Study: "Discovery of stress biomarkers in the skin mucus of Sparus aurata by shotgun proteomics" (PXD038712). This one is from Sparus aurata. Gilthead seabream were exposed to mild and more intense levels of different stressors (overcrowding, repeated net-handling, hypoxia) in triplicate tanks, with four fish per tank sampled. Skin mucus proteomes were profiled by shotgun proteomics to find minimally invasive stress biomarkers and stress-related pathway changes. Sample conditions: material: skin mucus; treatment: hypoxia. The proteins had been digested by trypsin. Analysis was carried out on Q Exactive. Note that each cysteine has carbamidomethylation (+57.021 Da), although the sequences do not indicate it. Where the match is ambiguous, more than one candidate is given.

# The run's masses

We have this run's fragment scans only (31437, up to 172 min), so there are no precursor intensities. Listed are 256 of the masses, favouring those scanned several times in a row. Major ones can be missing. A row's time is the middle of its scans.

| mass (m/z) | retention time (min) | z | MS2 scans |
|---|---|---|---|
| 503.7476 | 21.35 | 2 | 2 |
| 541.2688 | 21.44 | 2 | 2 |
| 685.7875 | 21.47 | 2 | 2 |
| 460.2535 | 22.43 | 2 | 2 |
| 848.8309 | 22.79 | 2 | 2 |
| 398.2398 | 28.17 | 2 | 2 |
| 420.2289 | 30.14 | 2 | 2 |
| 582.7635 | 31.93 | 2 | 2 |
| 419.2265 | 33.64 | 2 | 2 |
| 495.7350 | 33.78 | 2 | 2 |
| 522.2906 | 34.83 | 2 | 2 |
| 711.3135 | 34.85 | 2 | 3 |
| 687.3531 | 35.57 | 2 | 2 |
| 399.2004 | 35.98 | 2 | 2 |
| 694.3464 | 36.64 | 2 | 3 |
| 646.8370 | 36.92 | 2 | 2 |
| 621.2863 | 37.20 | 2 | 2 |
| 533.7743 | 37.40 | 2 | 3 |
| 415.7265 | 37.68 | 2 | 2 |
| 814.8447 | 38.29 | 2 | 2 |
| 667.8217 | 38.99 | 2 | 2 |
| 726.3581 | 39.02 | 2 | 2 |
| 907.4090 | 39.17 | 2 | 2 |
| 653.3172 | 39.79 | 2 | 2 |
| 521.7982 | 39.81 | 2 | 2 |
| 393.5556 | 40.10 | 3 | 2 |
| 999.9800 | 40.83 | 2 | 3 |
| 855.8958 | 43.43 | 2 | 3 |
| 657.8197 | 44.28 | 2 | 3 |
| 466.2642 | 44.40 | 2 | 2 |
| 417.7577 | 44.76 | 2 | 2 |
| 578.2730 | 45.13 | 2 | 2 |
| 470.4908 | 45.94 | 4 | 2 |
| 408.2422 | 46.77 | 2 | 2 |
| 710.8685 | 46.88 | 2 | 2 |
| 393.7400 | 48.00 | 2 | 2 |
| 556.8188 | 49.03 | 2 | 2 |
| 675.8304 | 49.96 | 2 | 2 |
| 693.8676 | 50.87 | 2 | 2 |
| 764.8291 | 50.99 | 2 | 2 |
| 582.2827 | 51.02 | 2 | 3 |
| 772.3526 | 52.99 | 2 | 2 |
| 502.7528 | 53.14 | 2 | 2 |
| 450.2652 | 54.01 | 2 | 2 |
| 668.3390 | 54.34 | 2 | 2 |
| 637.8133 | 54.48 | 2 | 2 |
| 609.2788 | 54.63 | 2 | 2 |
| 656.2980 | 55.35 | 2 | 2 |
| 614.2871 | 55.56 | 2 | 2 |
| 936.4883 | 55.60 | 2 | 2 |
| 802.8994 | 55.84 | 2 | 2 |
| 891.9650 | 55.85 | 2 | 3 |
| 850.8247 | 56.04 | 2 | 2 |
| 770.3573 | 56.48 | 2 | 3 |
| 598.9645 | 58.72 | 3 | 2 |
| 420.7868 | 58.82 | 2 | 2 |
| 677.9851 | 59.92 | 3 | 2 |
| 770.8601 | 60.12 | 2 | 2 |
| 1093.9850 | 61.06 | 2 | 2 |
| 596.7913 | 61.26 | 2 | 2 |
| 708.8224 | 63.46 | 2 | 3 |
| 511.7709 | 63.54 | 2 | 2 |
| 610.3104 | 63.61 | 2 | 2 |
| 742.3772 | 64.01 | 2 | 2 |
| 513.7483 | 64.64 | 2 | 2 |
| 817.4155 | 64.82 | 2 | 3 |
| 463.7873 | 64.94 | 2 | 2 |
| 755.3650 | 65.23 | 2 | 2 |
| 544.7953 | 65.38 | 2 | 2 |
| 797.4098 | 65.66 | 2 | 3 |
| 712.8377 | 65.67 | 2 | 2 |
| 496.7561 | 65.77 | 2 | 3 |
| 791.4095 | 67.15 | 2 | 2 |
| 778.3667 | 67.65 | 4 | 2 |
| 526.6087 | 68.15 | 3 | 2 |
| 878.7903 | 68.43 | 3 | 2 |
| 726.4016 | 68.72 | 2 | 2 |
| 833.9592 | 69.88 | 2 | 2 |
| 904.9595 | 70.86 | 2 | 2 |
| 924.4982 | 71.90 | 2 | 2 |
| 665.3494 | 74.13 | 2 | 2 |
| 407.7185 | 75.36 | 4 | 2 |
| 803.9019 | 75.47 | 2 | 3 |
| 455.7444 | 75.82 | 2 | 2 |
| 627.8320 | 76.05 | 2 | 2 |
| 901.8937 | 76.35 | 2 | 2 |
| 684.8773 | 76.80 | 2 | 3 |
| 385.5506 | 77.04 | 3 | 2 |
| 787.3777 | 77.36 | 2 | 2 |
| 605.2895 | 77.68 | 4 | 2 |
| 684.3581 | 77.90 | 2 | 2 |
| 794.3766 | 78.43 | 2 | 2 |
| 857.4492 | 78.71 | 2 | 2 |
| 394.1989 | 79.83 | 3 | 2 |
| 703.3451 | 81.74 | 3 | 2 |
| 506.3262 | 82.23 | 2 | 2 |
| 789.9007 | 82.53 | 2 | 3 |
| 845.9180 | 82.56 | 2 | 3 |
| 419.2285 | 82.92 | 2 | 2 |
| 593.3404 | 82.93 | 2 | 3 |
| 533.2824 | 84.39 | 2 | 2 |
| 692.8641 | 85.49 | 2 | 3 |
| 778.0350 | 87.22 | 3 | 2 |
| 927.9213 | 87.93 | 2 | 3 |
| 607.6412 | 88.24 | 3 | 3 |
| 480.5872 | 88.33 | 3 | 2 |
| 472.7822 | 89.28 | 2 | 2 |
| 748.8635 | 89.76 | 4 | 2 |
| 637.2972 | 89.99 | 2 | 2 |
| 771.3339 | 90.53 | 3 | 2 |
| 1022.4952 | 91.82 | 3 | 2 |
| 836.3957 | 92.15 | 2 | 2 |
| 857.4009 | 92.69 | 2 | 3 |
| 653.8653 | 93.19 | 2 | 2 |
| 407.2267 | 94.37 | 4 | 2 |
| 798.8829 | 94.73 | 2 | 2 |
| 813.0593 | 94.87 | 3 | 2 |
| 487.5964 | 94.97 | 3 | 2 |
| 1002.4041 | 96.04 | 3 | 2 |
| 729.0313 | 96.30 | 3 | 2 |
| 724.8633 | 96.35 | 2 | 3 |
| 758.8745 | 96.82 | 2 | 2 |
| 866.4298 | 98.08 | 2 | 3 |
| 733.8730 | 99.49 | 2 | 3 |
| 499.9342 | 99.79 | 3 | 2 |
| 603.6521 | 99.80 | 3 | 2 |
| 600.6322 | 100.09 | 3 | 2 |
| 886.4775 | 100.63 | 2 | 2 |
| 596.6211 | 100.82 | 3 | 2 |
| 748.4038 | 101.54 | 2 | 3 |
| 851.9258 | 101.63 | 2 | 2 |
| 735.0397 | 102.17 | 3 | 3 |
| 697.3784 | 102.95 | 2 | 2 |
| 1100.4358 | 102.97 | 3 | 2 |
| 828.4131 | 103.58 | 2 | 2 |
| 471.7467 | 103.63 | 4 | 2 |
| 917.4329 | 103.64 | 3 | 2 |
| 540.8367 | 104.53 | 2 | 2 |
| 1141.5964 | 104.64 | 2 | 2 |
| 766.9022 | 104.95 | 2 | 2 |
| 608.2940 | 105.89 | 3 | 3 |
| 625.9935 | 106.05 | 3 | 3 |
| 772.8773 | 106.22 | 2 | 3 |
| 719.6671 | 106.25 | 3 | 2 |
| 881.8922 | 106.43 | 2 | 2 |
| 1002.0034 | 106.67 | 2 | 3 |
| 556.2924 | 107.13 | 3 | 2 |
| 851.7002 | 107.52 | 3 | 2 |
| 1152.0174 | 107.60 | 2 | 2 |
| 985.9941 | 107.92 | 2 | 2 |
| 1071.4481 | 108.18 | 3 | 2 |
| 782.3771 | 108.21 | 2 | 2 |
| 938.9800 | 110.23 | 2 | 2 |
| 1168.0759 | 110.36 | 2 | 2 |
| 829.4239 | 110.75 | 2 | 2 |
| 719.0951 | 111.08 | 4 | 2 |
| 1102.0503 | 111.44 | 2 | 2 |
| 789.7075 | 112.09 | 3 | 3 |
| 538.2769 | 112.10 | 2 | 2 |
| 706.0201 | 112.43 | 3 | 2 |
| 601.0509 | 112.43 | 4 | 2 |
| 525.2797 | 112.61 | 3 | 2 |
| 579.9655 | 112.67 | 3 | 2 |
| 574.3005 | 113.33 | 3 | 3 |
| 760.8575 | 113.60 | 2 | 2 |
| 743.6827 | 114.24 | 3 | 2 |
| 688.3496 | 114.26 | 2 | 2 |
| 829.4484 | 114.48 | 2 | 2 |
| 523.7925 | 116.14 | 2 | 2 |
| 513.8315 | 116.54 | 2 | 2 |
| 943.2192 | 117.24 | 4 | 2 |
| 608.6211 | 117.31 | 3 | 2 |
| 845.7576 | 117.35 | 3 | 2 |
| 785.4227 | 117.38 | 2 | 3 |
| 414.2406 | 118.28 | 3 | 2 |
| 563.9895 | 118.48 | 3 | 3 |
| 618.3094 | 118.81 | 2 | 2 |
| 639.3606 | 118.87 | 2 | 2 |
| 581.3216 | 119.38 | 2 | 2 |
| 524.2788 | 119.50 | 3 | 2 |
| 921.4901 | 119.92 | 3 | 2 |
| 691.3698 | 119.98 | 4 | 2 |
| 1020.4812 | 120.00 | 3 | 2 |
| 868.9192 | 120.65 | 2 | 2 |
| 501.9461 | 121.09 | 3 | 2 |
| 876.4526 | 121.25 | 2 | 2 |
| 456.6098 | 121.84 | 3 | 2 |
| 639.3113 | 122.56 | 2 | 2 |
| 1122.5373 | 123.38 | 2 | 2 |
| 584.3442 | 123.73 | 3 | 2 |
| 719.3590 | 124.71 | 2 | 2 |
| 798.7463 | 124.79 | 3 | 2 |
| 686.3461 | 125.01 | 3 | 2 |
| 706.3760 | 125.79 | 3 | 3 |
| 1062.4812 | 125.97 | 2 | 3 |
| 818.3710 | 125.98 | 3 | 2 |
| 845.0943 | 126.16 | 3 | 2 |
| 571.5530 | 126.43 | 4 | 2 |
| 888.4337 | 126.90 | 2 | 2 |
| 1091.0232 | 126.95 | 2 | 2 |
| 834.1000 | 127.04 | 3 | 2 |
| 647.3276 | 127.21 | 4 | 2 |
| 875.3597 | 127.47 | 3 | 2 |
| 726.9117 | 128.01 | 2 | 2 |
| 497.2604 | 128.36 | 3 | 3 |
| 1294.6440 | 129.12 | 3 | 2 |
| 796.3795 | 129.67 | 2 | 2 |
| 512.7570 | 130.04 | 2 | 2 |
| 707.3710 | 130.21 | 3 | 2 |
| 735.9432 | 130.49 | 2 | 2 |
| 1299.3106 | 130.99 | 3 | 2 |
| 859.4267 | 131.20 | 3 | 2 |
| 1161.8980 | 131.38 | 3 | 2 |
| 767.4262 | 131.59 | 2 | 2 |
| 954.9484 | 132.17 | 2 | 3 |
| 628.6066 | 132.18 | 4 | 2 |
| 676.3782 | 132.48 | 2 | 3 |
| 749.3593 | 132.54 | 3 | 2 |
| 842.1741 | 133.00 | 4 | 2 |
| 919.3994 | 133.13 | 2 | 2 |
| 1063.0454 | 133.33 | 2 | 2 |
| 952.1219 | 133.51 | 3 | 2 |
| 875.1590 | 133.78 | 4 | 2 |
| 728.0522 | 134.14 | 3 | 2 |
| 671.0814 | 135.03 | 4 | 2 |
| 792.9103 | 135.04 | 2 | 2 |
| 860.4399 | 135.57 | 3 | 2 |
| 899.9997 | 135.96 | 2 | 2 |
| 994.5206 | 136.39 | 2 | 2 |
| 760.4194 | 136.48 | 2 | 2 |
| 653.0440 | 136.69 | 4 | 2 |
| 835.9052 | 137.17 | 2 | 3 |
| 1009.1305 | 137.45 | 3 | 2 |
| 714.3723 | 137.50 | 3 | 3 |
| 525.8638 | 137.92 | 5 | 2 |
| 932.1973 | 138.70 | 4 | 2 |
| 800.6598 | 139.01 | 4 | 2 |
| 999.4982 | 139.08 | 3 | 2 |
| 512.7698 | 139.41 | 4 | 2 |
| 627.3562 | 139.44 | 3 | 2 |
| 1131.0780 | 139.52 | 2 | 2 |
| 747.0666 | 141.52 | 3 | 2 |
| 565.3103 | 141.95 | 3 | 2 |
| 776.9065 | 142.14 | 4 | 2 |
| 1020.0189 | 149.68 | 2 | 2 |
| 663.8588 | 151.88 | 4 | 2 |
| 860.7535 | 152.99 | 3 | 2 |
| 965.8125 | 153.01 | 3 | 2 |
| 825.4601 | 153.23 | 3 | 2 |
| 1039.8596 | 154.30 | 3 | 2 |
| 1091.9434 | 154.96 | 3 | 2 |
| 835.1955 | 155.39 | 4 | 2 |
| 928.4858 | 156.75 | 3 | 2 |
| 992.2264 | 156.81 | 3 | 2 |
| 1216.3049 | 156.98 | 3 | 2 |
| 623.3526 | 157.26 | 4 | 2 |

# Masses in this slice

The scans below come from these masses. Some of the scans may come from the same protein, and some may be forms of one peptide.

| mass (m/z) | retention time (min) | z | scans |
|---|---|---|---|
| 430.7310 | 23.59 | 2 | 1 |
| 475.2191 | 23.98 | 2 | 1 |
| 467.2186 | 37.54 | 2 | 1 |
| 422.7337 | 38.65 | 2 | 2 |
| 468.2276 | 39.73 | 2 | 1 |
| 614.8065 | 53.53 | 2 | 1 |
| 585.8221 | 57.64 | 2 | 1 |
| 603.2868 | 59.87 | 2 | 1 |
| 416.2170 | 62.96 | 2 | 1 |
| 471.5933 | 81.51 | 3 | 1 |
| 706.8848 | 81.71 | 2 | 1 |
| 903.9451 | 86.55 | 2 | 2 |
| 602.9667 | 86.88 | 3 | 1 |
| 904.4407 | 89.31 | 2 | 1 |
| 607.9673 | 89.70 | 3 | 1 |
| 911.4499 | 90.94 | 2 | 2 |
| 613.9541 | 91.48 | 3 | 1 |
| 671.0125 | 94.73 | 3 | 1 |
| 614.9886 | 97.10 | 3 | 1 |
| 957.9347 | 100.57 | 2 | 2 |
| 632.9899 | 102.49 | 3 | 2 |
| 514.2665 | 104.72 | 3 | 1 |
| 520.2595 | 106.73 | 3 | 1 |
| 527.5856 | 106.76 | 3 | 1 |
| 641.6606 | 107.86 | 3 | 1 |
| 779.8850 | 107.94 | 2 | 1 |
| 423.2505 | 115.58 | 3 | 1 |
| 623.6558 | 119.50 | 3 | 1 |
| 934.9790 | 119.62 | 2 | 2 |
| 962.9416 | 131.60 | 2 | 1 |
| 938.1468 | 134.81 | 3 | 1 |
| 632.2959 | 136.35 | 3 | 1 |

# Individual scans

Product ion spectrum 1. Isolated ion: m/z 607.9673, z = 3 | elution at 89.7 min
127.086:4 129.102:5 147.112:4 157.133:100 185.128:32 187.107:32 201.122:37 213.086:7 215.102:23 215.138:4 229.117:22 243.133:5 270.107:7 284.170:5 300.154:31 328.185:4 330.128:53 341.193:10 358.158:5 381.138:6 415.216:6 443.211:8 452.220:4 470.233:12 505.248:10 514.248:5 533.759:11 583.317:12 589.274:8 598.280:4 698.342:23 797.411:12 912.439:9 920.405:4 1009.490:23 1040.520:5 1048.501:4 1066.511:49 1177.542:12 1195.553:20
Assignments: 147.112 = y1, 284.170 = y2, 341.193 = y3, 470.233 = y4, 583.317 = y5, 698.342 = y6, 797.411 = y7, 912.439 = y8, 1009.490 = y9, 505.248 = y9 2+, 1066.511 = y10, 533.759 = y10 2+, 1195.553 = y11, 598.280 = y11 2+, 185.128 = b2, 300.154 = b3, 514.248 = b5, 129.102 = y1-H2O, 452.220 = y4-H2O, 1048.501 = y10-H2O, 1177.542 = y11-H2O, 589.274 = y11-H2O 2+, 157.133 = a2, 187.107 = internal-DV-CO, 201.122 = internal-ID-CO, 213.086 = internal-PD, 215.102 = internal-DV, 215.138 = internal-IE-CO, 229.117 = internal-ID, 243.133 = internal-IE, 270.107 = internal-GPD, 328.185 = internal-IDV, 330.128 = internal-DVD, 358.158 = internal-DIE, 443.211 = internal-IDVD
Suggested sequence: AIDVDIEGPDVDIEGHK - secure

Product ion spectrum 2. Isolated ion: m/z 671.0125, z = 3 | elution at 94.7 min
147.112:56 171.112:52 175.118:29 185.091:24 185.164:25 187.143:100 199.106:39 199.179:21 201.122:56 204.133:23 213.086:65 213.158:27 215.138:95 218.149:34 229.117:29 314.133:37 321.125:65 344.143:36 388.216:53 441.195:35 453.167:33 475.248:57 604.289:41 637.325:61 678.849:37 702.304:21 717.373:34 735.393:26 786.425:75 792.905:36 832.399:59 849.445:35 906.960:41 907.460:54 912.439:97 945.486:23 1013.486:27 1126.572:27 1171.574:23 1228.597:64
Assignments: 147.112 = y1, 204.133 = y2, 388.216 = y4, 475.248 = y5, 604.289 = y6, 717.373 = y7, 832.399 = y8, 945.486 = y9, 1171.574 = y11, 1228.597 = y12, 678.849 = y13 2+, 735.393 = y14 2+, 792.905 = y15 2+, 849.445 = y16 2+, 906.960 = y17 2+, 637.325 = y18 3+, 199.106 = b2, 314.133 = b3, 171.112 = a2, 185.091 = internal-SP, 201.122 = internal-DI-CO, 213.086 = internal-PD, 229.117 = internal-DI, 344.143 = internal-DID, 441.195 = internal-PDID, 907.460 = y17 2+ isotope
Suggested sequence: TPDIDIKGPEIDIESPSGK - uncertain; TPDLDIKGPEIDIESPSGK - uncertain
Probably co-isolated: TLLTPIYNDYK (2+), giving 215.138 = b2, 702.304 = y5, 912.439 = y7, 1013.486 = y8, 1126.572 = y9

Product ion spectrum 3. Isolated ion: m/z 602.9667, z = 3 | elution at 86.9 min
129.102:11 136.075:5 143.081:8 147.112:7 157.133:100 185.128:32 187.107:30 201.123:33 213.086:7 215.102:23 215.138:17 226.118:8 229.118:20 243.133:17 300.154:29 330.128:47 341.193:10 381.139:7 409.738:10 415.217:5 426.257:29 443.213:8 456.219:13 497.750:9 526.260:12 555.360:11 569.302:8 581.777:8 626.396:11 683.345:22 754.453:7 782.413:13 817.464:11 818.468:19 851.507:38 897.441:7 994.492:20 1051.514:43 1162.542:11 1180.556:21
Assignments: 147.112 = y1, 341.193 = y3, 456.219 = y4, 569.302 = y5, 683.345 = y6, 782.413 = y7, 897.441 = y8, 994.492 = y9, 497.750 = y9 2+, 1051.514 = y10, 526.260 = y10 2+, 1180.556 = y11, 185.128 = b2, 300.154 = b3, 129.102 = y1-H2O, 1162.542 = y11-H2O, 581.777 = y11-H2O 2+, 157.133 = a2, 187.107 = internal-DV-CO, 201.123 = internal-ID-CO, 213.086 = internal-PD, 215.102 = internal-DV, 215.138 = internal-IE-CO, 229.118 = internal-ID, 243.133 = internal-IE, 330.128 = internal-DVD, 443.213 = internal-IDVD
Suggested sequence: AIDVDIEGPDVNIDGHK - secure

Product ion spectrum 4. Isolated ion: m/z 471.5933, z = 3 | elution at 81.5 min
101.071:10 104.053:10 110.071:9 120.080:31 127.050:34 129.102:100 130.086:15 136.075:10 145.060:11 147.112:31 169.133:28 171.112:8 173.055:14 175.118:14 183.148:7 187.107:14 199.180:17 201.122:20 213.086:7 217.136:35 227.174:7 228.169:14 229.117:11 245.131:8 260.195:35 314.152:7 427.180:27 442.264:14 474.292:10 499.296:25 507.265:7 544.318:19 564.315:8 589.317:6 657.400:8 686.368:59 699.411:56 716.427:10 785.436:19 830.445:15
Assignments: 147.112 = y1, 260.195 = y2, 474.292 = y4, 589.317 = y5, 686.368 = y6, 785.436 = y7, 564.315 = y10 2+, 173.055 = b2, 129.102 = y1-H2O, 130.086 = y1-NH3, 145.060 = a2, 427.180 = internal-PDVD, 442.264 = internal-DVKV
Suggested sequence: GDIDVKVPDVDIK - secure

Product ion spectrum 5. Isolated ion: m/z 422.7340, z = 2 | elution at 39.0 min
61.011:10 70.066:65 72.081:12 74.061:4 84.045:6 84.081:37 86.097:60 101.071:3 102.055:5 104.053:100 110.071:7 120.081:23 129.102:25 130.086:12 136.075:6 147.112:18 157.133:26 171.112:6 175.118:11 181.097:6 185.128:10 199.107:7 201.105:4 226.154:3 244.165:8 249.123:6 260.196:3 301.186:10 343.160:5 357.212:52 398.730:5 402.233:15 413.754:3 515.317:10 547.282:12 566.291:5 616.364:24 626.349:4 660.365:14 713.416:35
Assignments: 147.112 = y1, 244.165 = y2, 301.186 = y3, 402.233 = y4, 515.317 = y5, 616.364 = y6, 713.416 = y7, 357.212 = y7 2+, 129.102 = y1-H2O, 130.086 = y1-NH3, 226.154 = y2-H2O, 201.105 = a2, 171.112 = internal-PT-CO, 181.097 = internal-PT-H2O, 199.107 = internal-PT, 70.066 = immonium P, 74.061 = immonium T, 84.081 = immonium K-NH3, 86.097 = immonium L/I, 104.053 = immonium M
Suggested sequence: MPTITGPK - secure

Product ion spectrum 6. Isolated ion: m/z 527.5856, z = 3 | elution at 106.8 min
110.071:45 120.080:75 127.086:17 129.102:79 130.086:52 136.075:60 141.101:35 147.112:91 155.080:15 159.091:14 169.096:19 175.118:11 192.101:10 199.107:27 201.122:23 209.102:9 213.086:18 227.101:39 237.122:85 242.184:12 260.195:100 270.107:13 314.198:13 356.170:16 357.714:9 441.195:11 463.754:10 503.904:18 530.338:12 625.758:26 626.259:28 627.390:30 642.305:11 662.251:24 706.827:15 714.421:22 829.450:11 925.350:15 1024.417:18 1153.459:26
Assignments: 147.112 = y1, 260.195 = y2, 642.305 = y11 2+, 706.827 = y12 2+, 503.904 = y13 3+, 169.096 = b2, 129.102 = y1-H2O, 130.086 = y1-NH3, 242.184 = y2-H2O, 141.101 = a2, 441.195 = internal-PEVD, 120.080 = immonium F
Suggested sequence: APEVDIEGPEFDIK, carrying a sodium ion in place of a proton (+21.982 Da) at an undetermined site - uncertain

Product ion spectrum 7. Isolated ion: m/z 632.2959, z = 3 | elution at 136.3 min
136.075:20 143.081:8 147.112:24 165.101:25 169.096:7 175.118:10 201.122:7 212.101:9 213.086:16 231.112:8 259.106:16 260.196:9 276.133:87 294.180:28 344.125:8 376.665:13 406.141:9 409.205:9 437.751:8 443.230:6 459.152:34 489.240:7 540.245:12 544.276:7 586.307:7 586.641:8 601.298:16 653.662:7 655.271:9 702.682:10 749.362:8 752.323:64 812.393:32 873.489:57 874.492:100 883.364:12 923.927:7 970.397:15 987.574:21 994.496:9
Assignments: 147.112 = y1, 294.180 = y2, 409.205 = y3, 540.245 = y4, 655.271 = y5, 752.323 = y6, 376.665 = y6 2+, 883.364 = y7, 970.397 = y8, 443.230 = b4, 544.276 = b5, 601.298 = b6, 812.393 = b8, 994.496 = b10-H2O, 344.125 = internal-MPD, 459.152 = internal-PDMD
Suggested sequence: MPTITGPNISMPDMDFK - secure

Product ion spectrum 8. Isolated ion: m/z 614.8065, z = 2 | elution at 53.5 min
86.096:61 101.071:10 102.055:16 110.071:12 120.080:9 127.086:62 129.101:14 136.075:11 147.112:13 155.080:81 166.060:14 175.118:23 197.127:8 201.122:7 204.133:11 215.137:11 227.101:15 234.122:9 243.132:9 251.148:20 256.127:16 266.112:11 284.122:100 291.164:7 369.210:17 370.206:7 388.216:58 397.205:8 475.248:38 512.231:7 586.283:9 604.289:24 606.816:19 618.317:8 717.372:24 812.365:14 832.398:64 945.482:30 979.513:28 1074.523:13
Assignments: 147.112 = y1, 204.133 = y2, 291.164 = y3, 388.216 = y4, 475.248 = y5, 604.289 = y6, 717.372 = y7, 832.398 = y8, 945.482 = y9, 1074.523 = y10, 155.080 = b2, 284.122 = b3, 397.205 = b4, 512.231 = b5, 129.101 = y1-H2O, 370.206 = y4-H2O, 586.283 = y6-H2O, 266.112 = b3-H2O, 127.086 = a2, 256.127 = a3, 369.210 = a4, 215.137 = internal-EI-CO, 227.101 = internal-PE, 243.132 = internal-EI, 86.096 = immonium L/I, 102.055 = immonium E
Suggested sequence: GPEIDIESPSGK - secure

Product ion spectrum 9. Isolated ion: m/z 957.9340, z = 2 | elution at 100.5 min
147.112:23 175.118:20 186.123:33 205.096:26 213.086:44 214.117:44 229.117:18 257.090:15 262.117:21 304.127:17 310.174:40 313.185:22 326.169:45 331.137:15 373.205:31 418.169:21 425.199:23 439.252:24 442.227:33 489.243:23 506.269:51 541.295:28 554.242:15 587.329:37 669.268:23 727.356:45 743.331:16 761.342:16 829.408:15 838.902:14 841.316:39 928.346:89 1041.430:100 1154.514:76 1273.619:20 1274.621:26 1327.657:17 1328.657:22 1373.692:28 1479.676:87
Assignments: 147.112 = y1, 310.174 = y2, 425.199 = y3, 554.242 = y4, 669.268 = y5, 841.316 = y7, 928.346 = y8, 1041.430 = y9, 1154.514 = y10, 1479.676 = y13, 205.096 = b2, 262.117 = b3, 761.342 = b8, 331.137 = b4-H2O, 418.169 = b5-H2O, 743.331 = b8-H2O, 213.086 = internal-PD, 229.117 = internal-DI, 326.169 = internal-PDI, 439.252 = internal-PDII
Suggested sequence: FGGSSPDIILSGDDEDYK - secure
Probably co-isolated: NVVEVVSSSLATPEQPEK (2+), giving 214.117 = b2, 313.185 = b3, 373.205 = y3, 442.227 = b4, 541.295 = b5, 727.356 = y6, 1273.619 = y12

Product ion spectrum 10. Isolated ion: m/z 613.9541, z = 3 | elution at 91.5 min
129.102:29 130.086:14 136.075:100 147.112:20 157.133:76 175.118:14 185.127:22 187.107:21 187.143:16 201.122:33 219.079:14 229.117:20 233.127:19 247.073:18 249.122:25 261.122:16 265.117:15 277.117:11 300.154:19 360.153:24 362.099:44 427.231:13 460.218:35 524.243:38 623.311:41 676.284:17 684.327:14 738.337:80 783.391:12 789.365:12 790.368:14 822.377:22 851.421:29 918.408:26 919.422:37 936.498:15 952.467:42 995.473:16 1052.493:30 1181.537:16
Assignments: 147.112 = y1, 684.327 = y6, 783.391 = y7, 995.473 = y9, 1052.493 = y10, 1181.537 = y11, 185.127 = b2, 300.154 = b3, 129.102 = y1-H2O, 130.086 = y1-NH3, 157.133 = a2, 362.099 = internal-DMD
Suggested sequence: AIDMDIEGPDVDIDGHK - secure

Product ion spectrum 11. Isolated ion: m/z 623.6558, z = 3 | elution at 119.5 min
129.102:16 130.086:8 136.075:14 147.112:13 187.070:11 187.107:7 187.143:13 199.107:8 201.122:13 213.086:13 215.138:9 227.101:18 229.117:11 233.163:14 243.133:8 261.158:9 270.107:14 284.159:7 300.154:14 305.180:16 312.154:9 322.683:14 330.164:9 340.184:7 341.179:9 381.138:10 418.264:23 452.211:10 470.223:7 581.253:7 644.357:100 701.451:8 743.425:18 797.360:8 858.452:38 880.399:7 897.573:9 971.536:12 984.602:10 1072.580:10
Assignments: 147.112 = y1, 305.180 = y3, 418.264 = y4, 644.357 = y6, 322.683 = y6 2+, 743.425 = y7, 858.452 = y8, 971.536 = y9, 1072.580 = y10, 187.070 = b2, 300.154 = b3, 797.360 = b8, 129.102 = y1-H2O, 130.086 = y1-NH3, 201.122 = y4-NH3 2+, 880.399 = b9-H2O, 187.143 = internal-TI-CO, 199.107 = internal-PE-CO, 213.086 = internal-PD, 215.138 = internal-TI, 227.101 = internal-PE, 229.117 = internal-DI, 243.133 = internal-IE, 270.107 = internal-GPD, 312.154 = internal-PDV, 330.164 = internal-TID, 340.184 = internal-PEI
Suggested sequence: ADIEGPDVTIDVPEIGTK - secure

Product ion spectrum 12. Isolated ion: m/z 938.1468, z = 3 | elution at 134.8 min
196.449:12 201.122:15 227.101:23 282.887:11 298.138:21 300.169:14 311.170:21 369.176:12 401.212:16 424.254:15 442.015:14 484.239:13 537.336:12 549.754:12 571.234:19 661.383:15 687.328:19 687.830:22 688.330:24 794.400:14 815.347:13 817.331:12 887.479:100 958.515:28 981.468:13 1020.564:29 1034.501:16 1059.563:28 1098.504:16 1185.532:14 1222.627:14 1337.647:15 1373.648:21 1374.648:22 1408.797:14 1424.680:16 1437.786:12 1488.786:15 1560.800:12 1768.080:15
Assignments: 661.383 = y6, 887.479 = y8, 958.515 = y9, 1059.563 = y10, 1222.627 = y11, 1337.647 = y12, 1424.680 = y13, 484.239 = b5, 794.400 = b8, 1020.564 = b10, 298.138 = internal-PEA, 311.170 = internal-VPN, 369.176 = internal-PEAA, 424.254 = internal-PNVI, 537.336 = internal-PNVIL, 571.234 = internal-PEAASD
Suggested sequence: TEGPVPNVILPEAASDYTAPEINSSIK - probable

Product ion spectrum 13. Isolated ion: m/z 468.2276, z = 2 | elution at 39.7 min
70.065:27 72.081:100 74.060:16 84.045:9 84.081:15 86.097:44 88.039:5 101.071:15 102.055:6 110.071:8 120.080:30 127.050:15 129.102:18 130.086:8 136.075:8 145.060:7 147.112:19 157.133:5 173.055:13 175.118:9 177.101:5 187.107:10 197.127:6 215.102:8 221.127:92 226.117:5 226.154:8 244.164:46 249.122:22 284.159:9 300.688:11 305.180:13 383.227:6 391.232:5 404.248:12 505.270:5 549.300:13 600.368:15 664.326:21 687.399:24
Assignments: 147.112 = y1, 244.164 = y2, 391.232 = y3, 549.300 = y5, 664.326 = y6, 173.055 = b2, 129.102 = y1-H2O, 130.086 = y1-NH3, 226.154 = y2-H2O, 145.060 = a2, 187.107 = internal-DV-CO, 215.102 = internal-DV, 70.065 = immonium P, 72.081 = immonium V, 84.081 = immonium K-NH3, 88.039 = immonium D, 120.080 = immonium F
Suggested sequence: GDVDASFPK - secure

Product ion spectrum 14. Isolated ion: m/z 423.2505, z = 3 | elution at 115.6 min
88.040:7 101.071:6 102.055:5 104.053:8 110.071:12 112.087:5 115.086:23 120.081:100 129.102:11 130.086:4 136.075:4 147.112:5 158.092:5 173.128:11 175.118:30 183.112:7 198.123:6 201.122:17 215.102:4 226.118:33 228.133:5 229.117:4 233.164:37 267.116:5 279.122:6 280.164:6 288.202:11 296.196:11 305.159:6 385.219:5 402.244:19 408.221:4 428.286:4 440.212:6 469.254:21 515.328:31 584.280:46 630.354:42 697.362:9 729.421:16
Assignments: 175.118 = y1, 288.202 = y2, 402.244 = y3, 515.328 = y4, 630.354 = y5, 729.421 = y6, 201.122 = b2, 158.092 = y1-NH3, 385.219 = y3-NH3, 469.254 = y8-NH3 2+, 183.112 = b2-H2O, 296.196 = b3-H2O, 173.128 = a2, 440.212 = internal-PQVD, 88.040 = immonium D, 101.071 = immonium Q, 112.087 = immonium R-NH3
Suggested sequence: ISIPQVDLNLR - secure

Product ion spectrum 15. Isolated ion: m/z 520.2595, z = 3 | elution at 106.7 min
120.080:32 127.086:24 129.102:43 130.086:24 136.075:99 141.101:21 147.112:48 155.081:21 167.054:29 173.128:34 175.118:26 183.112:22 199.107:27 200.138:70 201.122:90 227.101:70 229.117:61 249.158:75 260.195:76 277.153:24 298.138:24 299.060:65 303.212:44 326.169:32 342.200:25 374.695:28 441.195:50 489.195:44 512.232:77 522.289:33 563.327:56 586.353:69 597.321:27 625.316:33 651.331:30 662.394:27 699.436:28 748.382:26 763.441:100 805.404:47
Assignments: 147.112 = y1, 260.195 = y2, 522.289 = y4, 651.331 = y5, 326.169 = y5 2+, 748.382 = y6, 374.695 = y6 2+, 805.404 = y7, 298.138 = b3, 512.232 = b5, 625.316 = b6, 129.102 = y1-H2O, 130.086 = y1-NH3, 141.101 = a2, 597.321 = a6, 441.195 = internal-PEVD, 489.195 = internal-PEFD, 120.080 = immonium F
Suggested sequence: APEVDIEGPEFDIK - secure

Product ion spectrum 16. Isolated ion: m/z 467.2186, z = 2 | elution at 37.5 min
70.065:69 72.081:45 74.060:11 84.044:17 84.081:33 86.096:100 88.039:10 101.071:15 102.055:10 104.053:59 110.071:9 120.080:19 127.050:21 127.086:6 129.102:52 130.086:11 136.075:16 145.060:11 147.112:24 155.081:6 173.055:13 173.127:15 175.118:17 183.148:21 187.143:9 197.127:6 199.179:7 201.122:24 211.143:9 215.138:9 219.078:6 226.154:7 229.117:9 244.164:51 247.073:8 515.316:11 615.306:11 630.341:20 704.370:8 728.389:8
Assignments: 147.112 = y1, 244.164 = y2, 515.316 = y5, 630.341 = y6, 173.055 = b2, 129.102 = y1-H2O, 130.086 = y1-NH3, 226.154 = y2-H2O, 145.060 = a2, 173.127 = internal-SL-CO, 183.148 = internal-LP-CO, 201.122 = internal-SL, 211.143 = internal-LP, 219.078 = internal-DM-CO, 247.073 = internal-DM, 70.065 = immonium P, 84.081 = immonium K-NH3, 86.096 = immonium L/I, 88.039 = immonium D, 104.053 = immonium M
Suggested sequence: GDMDASLPK - probable

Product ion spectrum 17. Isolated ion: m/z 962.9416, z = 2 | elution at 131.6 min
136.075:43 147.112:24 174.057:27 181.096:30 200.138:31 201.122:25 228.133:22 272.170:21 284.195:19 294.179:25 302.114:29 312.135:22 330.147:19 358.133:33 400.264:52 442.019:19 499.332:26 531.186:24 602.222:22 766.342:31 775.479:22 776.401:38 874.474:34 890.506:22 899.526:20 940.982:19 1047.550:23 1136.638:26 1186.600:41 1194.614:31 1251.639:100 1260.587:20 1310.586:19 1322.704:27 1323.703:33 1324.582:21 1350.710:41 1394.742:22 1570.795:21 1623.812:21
Assignments: 147.112 = y1, 294.179 = y2, 766.342 = y6, 1324.582 = y11, 330.147 = b3, 1260.587 = y11-CH4SO, 312.135 = b3-H2O
Suggested sequence: MPTVTAPNLSM[Oxidation]PEMDFK - uncertain; MPTVTAPNISM[Oxidation]PEMDFK - uncertain

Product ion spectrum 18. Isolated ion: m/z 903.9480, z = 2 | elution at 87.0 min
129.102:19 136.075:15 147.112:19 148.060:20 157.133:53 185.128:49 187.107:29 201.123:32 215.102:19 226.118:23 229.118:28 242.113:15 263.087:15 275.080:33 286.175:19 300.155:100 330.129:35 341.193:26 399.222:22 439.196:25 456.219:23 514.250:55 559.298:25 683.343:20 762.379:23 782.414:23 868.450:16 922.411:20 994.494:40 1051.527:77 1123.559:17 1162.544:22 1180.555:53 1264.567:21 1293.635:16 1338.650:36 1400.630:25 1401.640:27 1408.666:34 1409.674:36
Same neutral mass as scan 3, in a different charge state and at about the same time. Recurring here: scan 3's b3, y1, y3, y4, y6, y7, y9 and y11.
Assignments: 147.112 = y1, 341.193 = y3, 456.219 = y4, 683.343 = y6, 782.414 = y7, 994.494 = y9, 1180.555 = y11, 1293.635 = y12, 1408.666 = y13, 185.128 = b2, 300.155 = b3, 399.222 = b4, 514.250 = b5, 129.102 = y1-H2O, 439.196 = y4-NH3, 1162.544 = y11-H2O, 157.133 = a2, 187.107 = internal-DV-CO, 201.123 = internal-ID-CO, 215.102 = internal-DV, 229.118 = internal-ID, 330.129 = internal-DVD, 1409.674 = y13 isotope
Suggested sequence: AIDVDIEGPDVNIDGHK - secure

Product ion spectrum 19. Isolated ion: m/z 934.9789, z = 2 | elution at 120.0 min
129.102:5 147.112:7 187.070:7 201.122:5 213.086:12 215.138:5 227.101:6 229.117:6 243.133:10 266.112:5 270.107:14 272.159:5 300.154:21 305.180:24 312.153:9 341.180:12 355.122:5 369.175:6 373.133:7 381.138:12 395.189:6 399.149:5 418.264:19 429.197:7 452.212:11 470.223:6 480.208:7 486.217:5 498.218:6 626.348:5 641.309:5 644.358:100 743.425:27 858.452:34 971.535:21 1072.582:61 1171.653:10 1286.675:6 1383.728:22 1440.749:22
The same neutral mass as scan 11, in a different charge state. Shared peaks include scan 11's y1, y3, y4, y6, y7, y8, y9 and y10.
Assignments: 147.112 = y1, 305.180 = y3, 418.264 = y4, 644.358 = y6, 743.425 = y7, 858.452 = y8, 971.535 = y9, 1072.582 = y10, 1171.653 = y11, 1286.675 = y12, 1383.728 = y13, 1440.749 = y14, 187.070 = b2, 300.154 = b3, 429.197 = b4, 486.217 = b5, 129.102 = y1-H2O, 626.348 = y6-H2O, 272.159 = a3, 201.122 = internal-VT, 213.086 = internal-PD, 215.138 = internal-TI, 227.101 = internal-PE, 229.117 = internal-DI, 243.133 = internal-IE, 270.107 = internal-GPD, 312.153 = internal-PDV, 369.175 = internal-GPDV, 399.149 = internal-EGPD, 641.309 = internal-PDVTID
Suggested sequence: ADIEGPDVTIDVPEIGTK - secure

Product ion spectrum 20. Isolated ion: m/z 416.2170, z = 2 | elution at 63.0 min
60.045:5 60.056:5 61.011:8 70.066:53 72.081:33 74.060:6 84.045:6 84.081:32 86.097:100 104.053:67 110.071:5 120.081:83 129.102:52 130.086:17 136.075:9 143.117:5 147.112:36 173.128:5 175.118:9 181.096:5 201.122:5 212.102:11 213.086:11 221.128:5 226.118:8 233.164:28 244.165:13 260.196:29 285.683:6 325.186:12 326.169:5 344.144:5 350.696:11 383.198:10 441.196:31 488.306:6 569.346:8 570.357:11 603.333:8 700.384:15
Assignments: 147.112 = y1, 260.196 = y2, 488.306 = y4, 603.333 = y5, 700.384 = y6, 350.696 = y6 2+, 129.102 = y1-H2O, 130.086 = y1-NH3, 213.086 = internal-PD, 326.169 = internal-PDL, 344.144 = internal-DLD, 441.196 = internal-PDLD, 70.066 = immonium P, 84.081 = immonium K-NH3, 86.097 = immonium L/I, 104.053 = immonium M
Suggested sequence: MPDLDIK - secure

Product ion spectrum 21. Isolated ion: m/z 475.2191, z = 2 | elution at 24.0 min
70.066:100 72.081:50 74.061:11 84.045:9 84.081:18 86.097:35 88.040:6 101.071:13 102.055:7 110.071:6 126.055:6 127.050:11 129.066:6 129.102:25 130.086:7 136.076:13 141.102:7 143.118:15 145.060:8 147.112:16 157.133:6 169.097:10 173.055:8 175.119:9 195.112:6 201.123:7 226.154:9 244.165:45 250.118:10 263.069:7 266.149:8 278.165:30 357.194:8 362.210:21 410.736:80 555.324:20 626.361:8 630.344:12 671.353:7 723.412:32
Against scan 16, the neutral mass is about 16.00 Da heavier. The peaks in common include that scan's b2, y1, y2 and y6.
Assignments: 147.112 = y1, 244.165 = y2, 630.344 = y6, 173.055 = b2, 129.102 = y1-H2O, 130.086 = y1-NH3, 226.154 = y2-H2O, 145.060 = a2, 70.066 = immonium P, 84.081 = immonium K-NH3, 86.097 = immonium L/I, 88.040 = immonium D
Suggested sequence: GDM[Oxidation]DASLPK - secure

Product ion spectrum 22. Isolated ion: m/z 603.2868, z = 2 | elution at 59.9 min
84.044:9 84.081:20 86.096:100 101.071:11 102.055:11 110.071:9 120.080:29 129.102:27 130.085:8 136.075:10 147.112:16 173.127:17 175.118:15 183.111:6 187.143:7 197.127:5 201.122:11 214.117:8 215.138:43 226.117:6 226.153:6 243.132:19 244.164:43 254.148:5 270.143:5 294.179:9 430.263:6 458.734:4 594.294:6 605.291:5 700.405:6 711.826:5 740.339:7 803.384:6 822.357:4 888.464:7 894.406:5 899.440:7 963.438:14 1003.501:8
Assignments: 147.112 = y1, 244.164 = y2, 430.263 = y4, 963.438 = y9, 243.132 = b2, 129.102 = y1-H2O, 130.085 = y1-NH3, 226.153 = y2-H2O, 899.440 = y9-CH4SO, 215.138 = a2, 197.127 = internal-VP, 84.044 = immonium E-H2O, 84.081 = immonium K-NH3, 86.096 = immonium L/I, 102.055 = immonium E
Suggested sequence: LEGDM[Oxidation]DVSVPK - probable

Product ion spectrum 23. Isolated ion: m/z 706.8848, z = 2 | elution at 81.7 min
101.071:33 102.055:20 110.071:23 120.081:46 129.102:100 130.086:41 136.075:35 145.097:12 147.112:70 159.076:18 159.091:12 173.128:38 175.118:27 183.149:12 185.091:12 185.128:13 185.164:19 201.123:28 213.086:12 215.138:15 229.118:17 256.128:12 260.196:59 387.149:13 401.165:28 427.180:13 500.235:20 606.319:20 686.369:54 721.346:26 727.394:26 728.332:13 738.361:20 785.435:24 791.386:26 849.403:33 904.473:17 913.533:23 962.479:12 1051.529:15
The same neutral mass as scan 4, in a different charge state and at about the same time. Recurring here: scan 4's y1, y2, y6 and y7.
Assignments: 147.112 = y1, 260.196 = y2, 686.369 = y6, 785.435 = y7, 913.533 = y8, 401.165 = b4, 500.235 = b5, 727.394 = b7, 129.102 = y1-H2O, 130.086 = y1-NH3, 427.180 = internal-PDVD
Suggested sequence: GDIDVKVPDVDIK - secure

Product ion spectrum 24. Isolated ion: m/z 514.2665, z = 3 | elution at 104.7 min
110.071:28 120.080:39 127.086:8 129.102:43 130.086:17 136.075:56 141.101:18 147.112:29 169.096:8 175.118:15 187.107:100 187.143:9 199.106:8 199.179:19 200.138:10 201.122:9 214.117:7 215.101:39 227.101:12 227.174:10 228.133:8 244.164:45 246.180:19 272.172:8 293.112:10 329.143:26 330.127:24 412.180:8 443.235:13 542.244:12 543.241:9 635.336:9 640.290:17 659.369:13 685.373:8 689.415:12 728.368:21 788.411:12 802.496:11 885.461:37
Assignments: 147.112 = y1, 246.180 = y2, 659.369 = y6, 788.411 = y7, 885.461 = y8, 443.235 = y8 2+, 215.101 = b2, 330.127 = b3, 543.241 = b5, 129.102 = y1-H2O, 130.086 = y1-NH3, 187.107 = a2, 329.143 = internal-DVN, 412.180 = internal-PEAN, 640.290 = internal-PEANID
Suggested sequence: DVDVNLPEANIDVK - secure

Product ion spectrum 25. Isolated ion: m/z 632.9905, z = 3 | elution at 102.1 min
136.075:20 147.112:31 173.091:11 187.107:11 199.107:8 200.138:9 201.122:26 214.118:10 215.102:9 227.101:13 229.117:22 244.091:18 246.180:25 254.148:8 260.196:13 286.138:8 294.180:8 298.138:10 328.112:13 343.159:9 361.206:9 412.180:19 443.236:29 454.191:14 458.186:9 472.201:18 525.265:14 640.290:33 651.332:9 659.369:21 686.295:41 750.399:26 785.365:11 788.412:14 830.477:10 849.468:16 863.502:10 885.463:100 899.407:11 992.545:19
Relative to scan 24, this peptide measures about 356.17 Da heavier. Shared peaks include scan 24's y1, y2, y6, y7, y8 and y8 2+. Moved by the same mass: that scan's b3 to 686.295 (b7 here), b5 to 899.407 (b9 here).
Assignments: 147.112 = y1, 246.180 = y2, 361.206 = y3, 659.369 = y6, 788.412 = y7, 885.463 = y8, 443.236 = y8 2+, 229.117 = b2, 286.138 = b3, 472.201 = b5, 686.295 = b7, 785.365 = b8, 899.407 = b9, 454.191 = b5-H2O, 201.122 = a2, 187.107 = internal-DV-CO, 199.107 = internal-PE-CO, 214.118 = internal-VN, 215.102 = internal-DV, 227.101 = internal-PE, 244.091 = internal-GAD, 298.138 = internal-PEA, 343.159 = internal-NID, 412.180 = internal-PEAN, 525.265 = internal-PEANI, 640.290 = internal-PEANID
Suggested sequence: VEGADVDVNLPEANIDVK - secure

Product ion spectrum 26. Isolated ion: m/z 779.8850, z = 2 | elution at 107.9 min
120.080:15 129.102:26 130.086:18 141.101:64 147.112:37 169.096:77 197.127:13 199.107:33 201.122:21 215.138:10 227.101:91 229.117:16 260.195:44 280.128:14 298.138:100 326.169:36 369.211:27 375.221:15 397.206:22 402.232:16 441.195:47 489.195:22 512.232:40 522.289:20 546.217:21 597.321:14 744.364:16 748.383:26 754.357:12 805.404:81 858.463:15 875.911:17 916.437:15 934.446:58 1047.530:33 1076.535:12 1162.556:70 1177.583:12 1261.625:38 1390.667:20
Same neutral mass as scan 15, at another charge. The peaks in common include that scan's b3, b5, y1, y2, y4, y6 and y7.
Assignments: 147.112 = y1, 260.195 = y2, 375.221 = y3, 522.289 = y4, 748.383 = y6, 805.404 = y7, 934.446 = y8, 1047.530 = y9, 1162.556 = y10, 1261.625 = y11, 1390.667 = y12, 744.364 = y13 2+, 169.096 = b2, 298.138 = b3, 397.206 = b4, 512.232 = b5, 754.357 = b7, 129.102 = y1-H2O, 130.086 = y1-NH3, 916.437 = y8-H2O, 280.128 = b3-H2O, 141.101 = a2, 369.211 = a4, 199.107 = internal-PE-CO, 201.122 = internal-EV-CO, 227.101 = internal-PE, 229.117 = internal-EV, 326.169 = internal-PEV, 441.195 = internal-PEVD, 489.195 = internal-PEFD, 120.080 = immonium F
Suggested sequence: APEVDIEGPEFDIK - secure

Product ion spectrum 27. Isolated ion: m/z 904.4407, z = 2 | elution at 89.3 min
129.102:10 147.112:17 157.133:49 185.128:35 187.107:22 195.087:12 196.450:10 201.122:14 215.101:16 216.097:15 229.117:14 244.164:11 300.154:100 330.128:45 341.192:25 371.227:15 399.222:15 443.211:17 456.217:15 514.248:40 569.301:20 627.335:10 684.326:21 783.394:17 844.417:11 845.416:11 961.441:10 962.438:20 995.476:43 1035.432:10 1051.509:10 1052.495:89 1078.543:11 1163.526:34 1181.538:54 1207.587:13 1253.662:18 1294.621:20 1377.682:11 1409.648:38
Assignments: 147.112 = y1, 341.192 = y3, 456.217 = y4, 569.301 = y5, 684.326 = y6, 783.394 = y7, 995.476 = y9, 1052.495 = y10, 1181.538 = y11, 1294.621 = y12, 1409.648 = y13, 185.128 = b2, 300.154 = b3, 399.222 = b4, 514.248 = b5, 627.335 = b6, 129.102 = y1-H2O, 1163.526 = y11-H2O, 157.133 = a2, 371.227 = a4, 187.107 = internal-DV-CO, 195.087 = internal-GH, 201.122 = internal-ID-CO, 215.101 = internal-DV, 229.117 = internal-ID, 330.128 = internal-DVD, 443.211 = internal-IDVD
Suggested sequence: AIDVDIEGPDVDIDGHK - secure

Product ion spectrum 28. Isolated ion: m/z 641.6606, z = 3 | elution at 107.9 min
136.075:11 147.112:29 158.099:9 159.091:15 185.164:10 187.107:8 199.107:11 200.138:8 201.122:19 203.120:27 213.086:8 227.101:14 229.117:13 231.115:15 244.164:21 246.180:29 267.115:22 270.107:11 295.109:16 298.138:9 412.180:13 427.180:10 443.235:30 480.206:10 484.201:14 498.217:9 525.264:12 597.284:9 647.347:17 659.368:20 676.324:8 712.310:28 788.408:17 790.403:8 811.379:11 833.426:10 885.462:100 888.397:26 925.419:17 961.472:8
Against scan 24, this peptide measures about 382.18 Da heavier. Recurring here: that scan's y1, y2, y6, y7, y8 and y8 2+. Shifted by that mass: scan 24's b2 to 597.284 (b6 here), b3 to 712.310 (b7 here), b5 to 925.419 (b9 here).
Assignments: 147.112 = y1, 246.180 = y2, 659.368 = y6, 788.408 = y7, 885.462 = y8, 443.235 = y8 2+, 229.117 = b2, 498.217 = b5, 597.284 = b6, 712.310 = b7, 811.379 = b8, 925.419 = b9, 480.206 = b5-H2O, 201.122 = a2, 199.107 = internal-PE-CO, 213.086 = internal-PD, 227.101 = internal-PE, 270.107 = internal-GPD, 298.138 = internal-PEA, 412.180 = internal-PEAN, 427.180 = internal-PDVD, 525.264 = internal-PEANI
Suggested sequence: VEGPDVDVNLPEANIDVK - secure

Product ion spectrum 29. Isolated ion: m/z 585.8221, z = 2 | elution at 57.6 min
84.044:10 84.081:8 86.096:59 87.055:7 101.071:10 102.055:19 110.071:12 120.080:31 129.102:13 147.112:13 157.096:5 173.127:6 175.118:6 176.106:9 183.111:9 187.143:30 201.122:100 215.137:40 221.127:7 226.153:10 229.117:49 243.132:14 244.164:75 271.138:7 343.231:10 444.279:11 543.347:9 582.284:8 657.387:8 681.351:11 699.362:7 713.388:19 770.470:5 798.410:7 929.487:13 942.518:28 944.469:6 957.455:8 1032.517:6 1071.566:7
Assignments: 147.112 = y1, 244.164 = y2, 343.231 = y3, 444.279 = y4, 543.347 = y5, 657.387 = y6, 770.470 = y7, 942.518 = y9, 1071.566 = y10, 229.117 = b2, 129.102 = y1-H2O, 226.153 = y2-H2O, 201.122 = a2, 84.044 = immonium E-H2O, 84.081 = immonium K-NH3, 86.096 = immonium L/I, 87.055 = immonium N, 102.055 = immonium E
Suggested sequence: VEGDLNVTVPK - secure

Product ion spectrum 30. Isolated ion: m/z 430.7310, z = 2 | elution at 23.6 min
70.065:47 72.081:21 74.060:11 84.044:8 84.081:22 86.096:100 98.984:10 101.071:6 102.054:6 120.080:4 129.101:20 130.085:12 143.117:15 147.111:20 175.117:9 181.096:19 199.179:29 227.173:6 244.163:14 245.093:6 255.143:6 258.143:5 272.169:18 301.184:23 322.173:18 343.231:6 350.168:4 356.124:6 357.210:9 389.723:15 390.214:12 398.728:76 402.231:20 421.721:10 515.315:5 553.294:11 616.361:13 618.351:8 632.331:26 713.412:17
Relative to scan 5, this peptide measures about 15.99 Da heavier. The peaks in common include that scan's y1, y2, y3, y4, y5, y6, y7 and y7 2+.
Assignments: 147.111 = y1, 244.163 = y2, 301.184 = y3, 402.231 = y4, 515.315 = y5, 616.361 = y6, 713.412 = y7, 357.210 = y7 2+, 245.093 = b2, 129.101 = y1-H2O, 130.085 = y1-NH3, 181.096 = b2-CH4SO, 553.294 = b6-CH4SO, 398.728 = precursor-CH4SO 2+, 421.721 = precursor-H2O 2+, 70.065 = immonium P, 74.060 = immonium T, 84.081 = immonium K-NH3, 86.096 = immonium L/I
Suggested sequence: M[Oxidation]PTITGPK - secure

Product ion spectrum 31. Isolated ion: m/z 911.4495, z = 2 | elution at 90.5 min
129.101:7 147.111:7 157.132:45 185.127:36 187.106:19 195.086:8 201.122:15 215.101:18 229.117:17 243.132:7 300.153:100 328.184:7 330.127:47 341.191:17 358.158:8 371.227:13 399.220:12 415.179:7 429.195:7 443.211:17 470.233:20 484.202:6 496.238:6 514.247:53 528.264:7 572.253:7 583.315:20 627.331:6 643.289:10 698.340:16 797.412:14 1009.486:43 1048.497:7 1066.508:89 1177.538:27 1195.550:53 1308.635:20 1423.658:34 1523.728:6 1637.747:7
The same neutral mass as scan 1, at another charge. Recurring here: scan 1's y3, y4, y5, y6, y7, y9, y10 and y11.
Assignments: 147.111 = y1, 341.191 = y3, 470.233 = y4, 583.315 = y5, 698.340 = y6, 797.412 = y7, 1009.486 = y9, 1066.508 = y10, 1195.550 = y11, 1308.635 = y12, 1423.658 = y13, 1637.747 = y15, 185.127 = b2, 300.153 = b3, 399.220 = b4, 514.247 = b5, 627.331 = b6, 129.101 = y1-H2O, 1048.497 = y10-H2O, 1177.538 = y11-H2O, 496.238 = b5-H2O, 157.132 = a2, 371.227 = a4, 187.106 = internal-DV-CO, 195.086 = internal-GH, 201.122 = internal-ID-CO, 215.101 = internal-DV, 229.117 = internal-ID, 243.132 = internal-IE, 328.184 = internal-IDV, 330.127 = internal-DVD, 358.158 = internal-DIE, 415.179 = internal-DIEG, 443.211 = internal-IDVD
Suggested sequence: AIDVDIEGPDVDIEGHK - secure

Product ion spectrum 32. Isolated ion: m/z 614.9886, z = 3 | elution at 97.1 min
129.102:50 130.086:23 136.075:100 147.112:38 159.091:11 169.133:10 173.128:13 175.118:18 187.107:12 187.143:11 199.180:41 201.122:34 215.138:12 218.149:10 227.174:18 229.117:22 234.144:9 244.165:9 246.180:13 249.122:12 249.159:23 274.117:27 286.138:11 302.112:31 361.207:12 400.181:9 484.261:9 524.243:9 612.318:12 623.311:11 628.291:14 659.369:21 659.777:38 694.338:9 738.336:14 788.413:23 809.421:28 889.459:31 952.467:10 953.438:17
Assignments: 147.112 = y1, 246.180 = y2, 361.207 = y3, 659.369 = y6, 788.413 = y7, 889.459 = y8, 229.117 = b2, 286.138 = b3, 628.291 = b7, 129.102 = y1-H2O, 130.086 = y1-NH3, 201.122 = a2
Suggested sequence: VEGAGVDVNLTEANIDVK - secure

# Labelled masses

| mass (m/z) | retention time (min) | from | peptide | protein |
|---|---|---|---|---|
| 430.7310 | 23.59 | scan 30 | M[Oxidation]PTITGPK | AHNAK |
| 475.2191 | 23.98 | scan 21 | GDM[Oxidation]DASLPK | AHNAK |
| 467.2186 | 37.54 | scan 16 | GDMDASLPK | AHNAK |
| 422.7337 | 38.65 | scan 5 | MPTITGPK | AHNAK |
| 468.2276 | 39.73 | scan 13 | GDVDASFPK | AHNAK |
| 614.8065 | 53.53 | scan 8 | GPEIDIESPSGK | AHNAK |
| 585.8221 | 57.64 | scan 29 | VEGDLNVTVPK | AHNAK |
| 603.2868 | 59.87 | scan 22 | LEGDM[Oxidation]DVSVPK | AHNAK |
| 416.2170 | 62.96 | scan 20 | MPDLDIK | AHNAK |
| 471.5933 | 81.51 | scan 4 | GDIDVKVPDVDIK | AHNAK |
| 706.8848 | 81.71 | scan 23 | GDIDVKVPDVDIK | AHNAK |
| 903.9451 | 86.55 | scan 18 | AIDVDIEGPDVNIDGHK | AHNAK |
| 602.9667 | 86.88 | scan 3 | AIDVDIEGPDVNIDGHK | AHNAK |
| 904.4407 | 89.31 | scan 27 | AIDVDIEGPDVDIDGHK | AHNAK |
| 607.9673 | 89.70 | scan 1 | AIDVDIEGPDVDIEGHK | AHNAK |
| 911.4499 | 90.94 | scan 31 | AIDVDIEGPDVDIEGHK | AHNAK |
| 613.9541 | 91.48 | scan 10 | AIDMDIEGPDVDIDGHK | AHNAK |
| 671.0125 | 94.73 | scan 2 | TPDIDIKGPEIDIESPSGK (I or L uncertain) | AHNAK |
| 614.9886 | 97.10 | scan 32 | VEGAGVDVNLTEANIDVK | AHNAK |
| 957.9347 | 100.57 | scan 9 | FGGSSPDIILSGDDEDYK | AHNAK |
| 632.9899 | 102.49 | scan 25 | VEGADVDVNLPEANIDVK | AHNAK |
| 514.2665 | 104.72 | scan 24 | DVDVNLPEANIDVK | AHNAK |
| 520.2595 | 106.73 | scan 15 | APEVDIEGPEFDIK | AHNAK |
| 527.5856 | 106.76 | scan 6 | APEVDIEGPEFDIK plus a sodium ion in place of a proton (+21.982 Da), site not determined (only a guess) | AHNAK, if the peptide is right |
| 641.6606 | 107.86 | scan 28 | VEGPDVDVNLPEANIDVK | AHNAK |
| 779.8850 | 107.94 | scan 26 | APEVDIEGPEFDIK | AHNAK |
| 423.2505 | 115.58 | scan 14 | ISIPQVDLNLR | AHNAK |
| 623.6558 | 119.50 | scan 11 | ADIEGPDVTIDVPEIGTK | AHNAK |
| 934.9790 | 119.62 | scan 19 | ADIEGPDVTIDVPEIGTK | AHNAK |
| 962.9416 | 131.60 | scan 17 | MPTVTAPNLSM[Oxidation]PEMDFK (I or L uncertain) | AHNAK |
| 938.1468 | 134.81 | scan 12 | TEGPVPNVILPEAASDYTAPEINSSIK | AHNAK |
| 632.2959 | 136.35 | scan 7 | MPTITGPNISMPDMDFK | AHNAK |

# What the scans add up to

- Scans 1, 2, 3, 4, 5, 7, 8, 9, 10, 11, 12, 13, 14, 15, 16, 17, 18, 19, 20, 21, 22, 23, 24, 25, 26, 27, 28, 29, 30, 31 and 32: 24 peptides of AHNAK nucleoprotein (AHNAK, A0A671VWS5). These scans cover residues 51-68, 459-485, 517-527, 825-835, 932-938, 961-977, 997-1014, 1184-1192, 1520-1537, 1564-1580, 1603-1619, 1758-1775, 1841-1857, 1945-1953, 1960-1976, 2040-2056, 2246-2270, 2278-2285, 2300-2310, 2317-2330, 2908-2925 and 3013-3031 of its 6582 residues. Scan 6 may belong here too.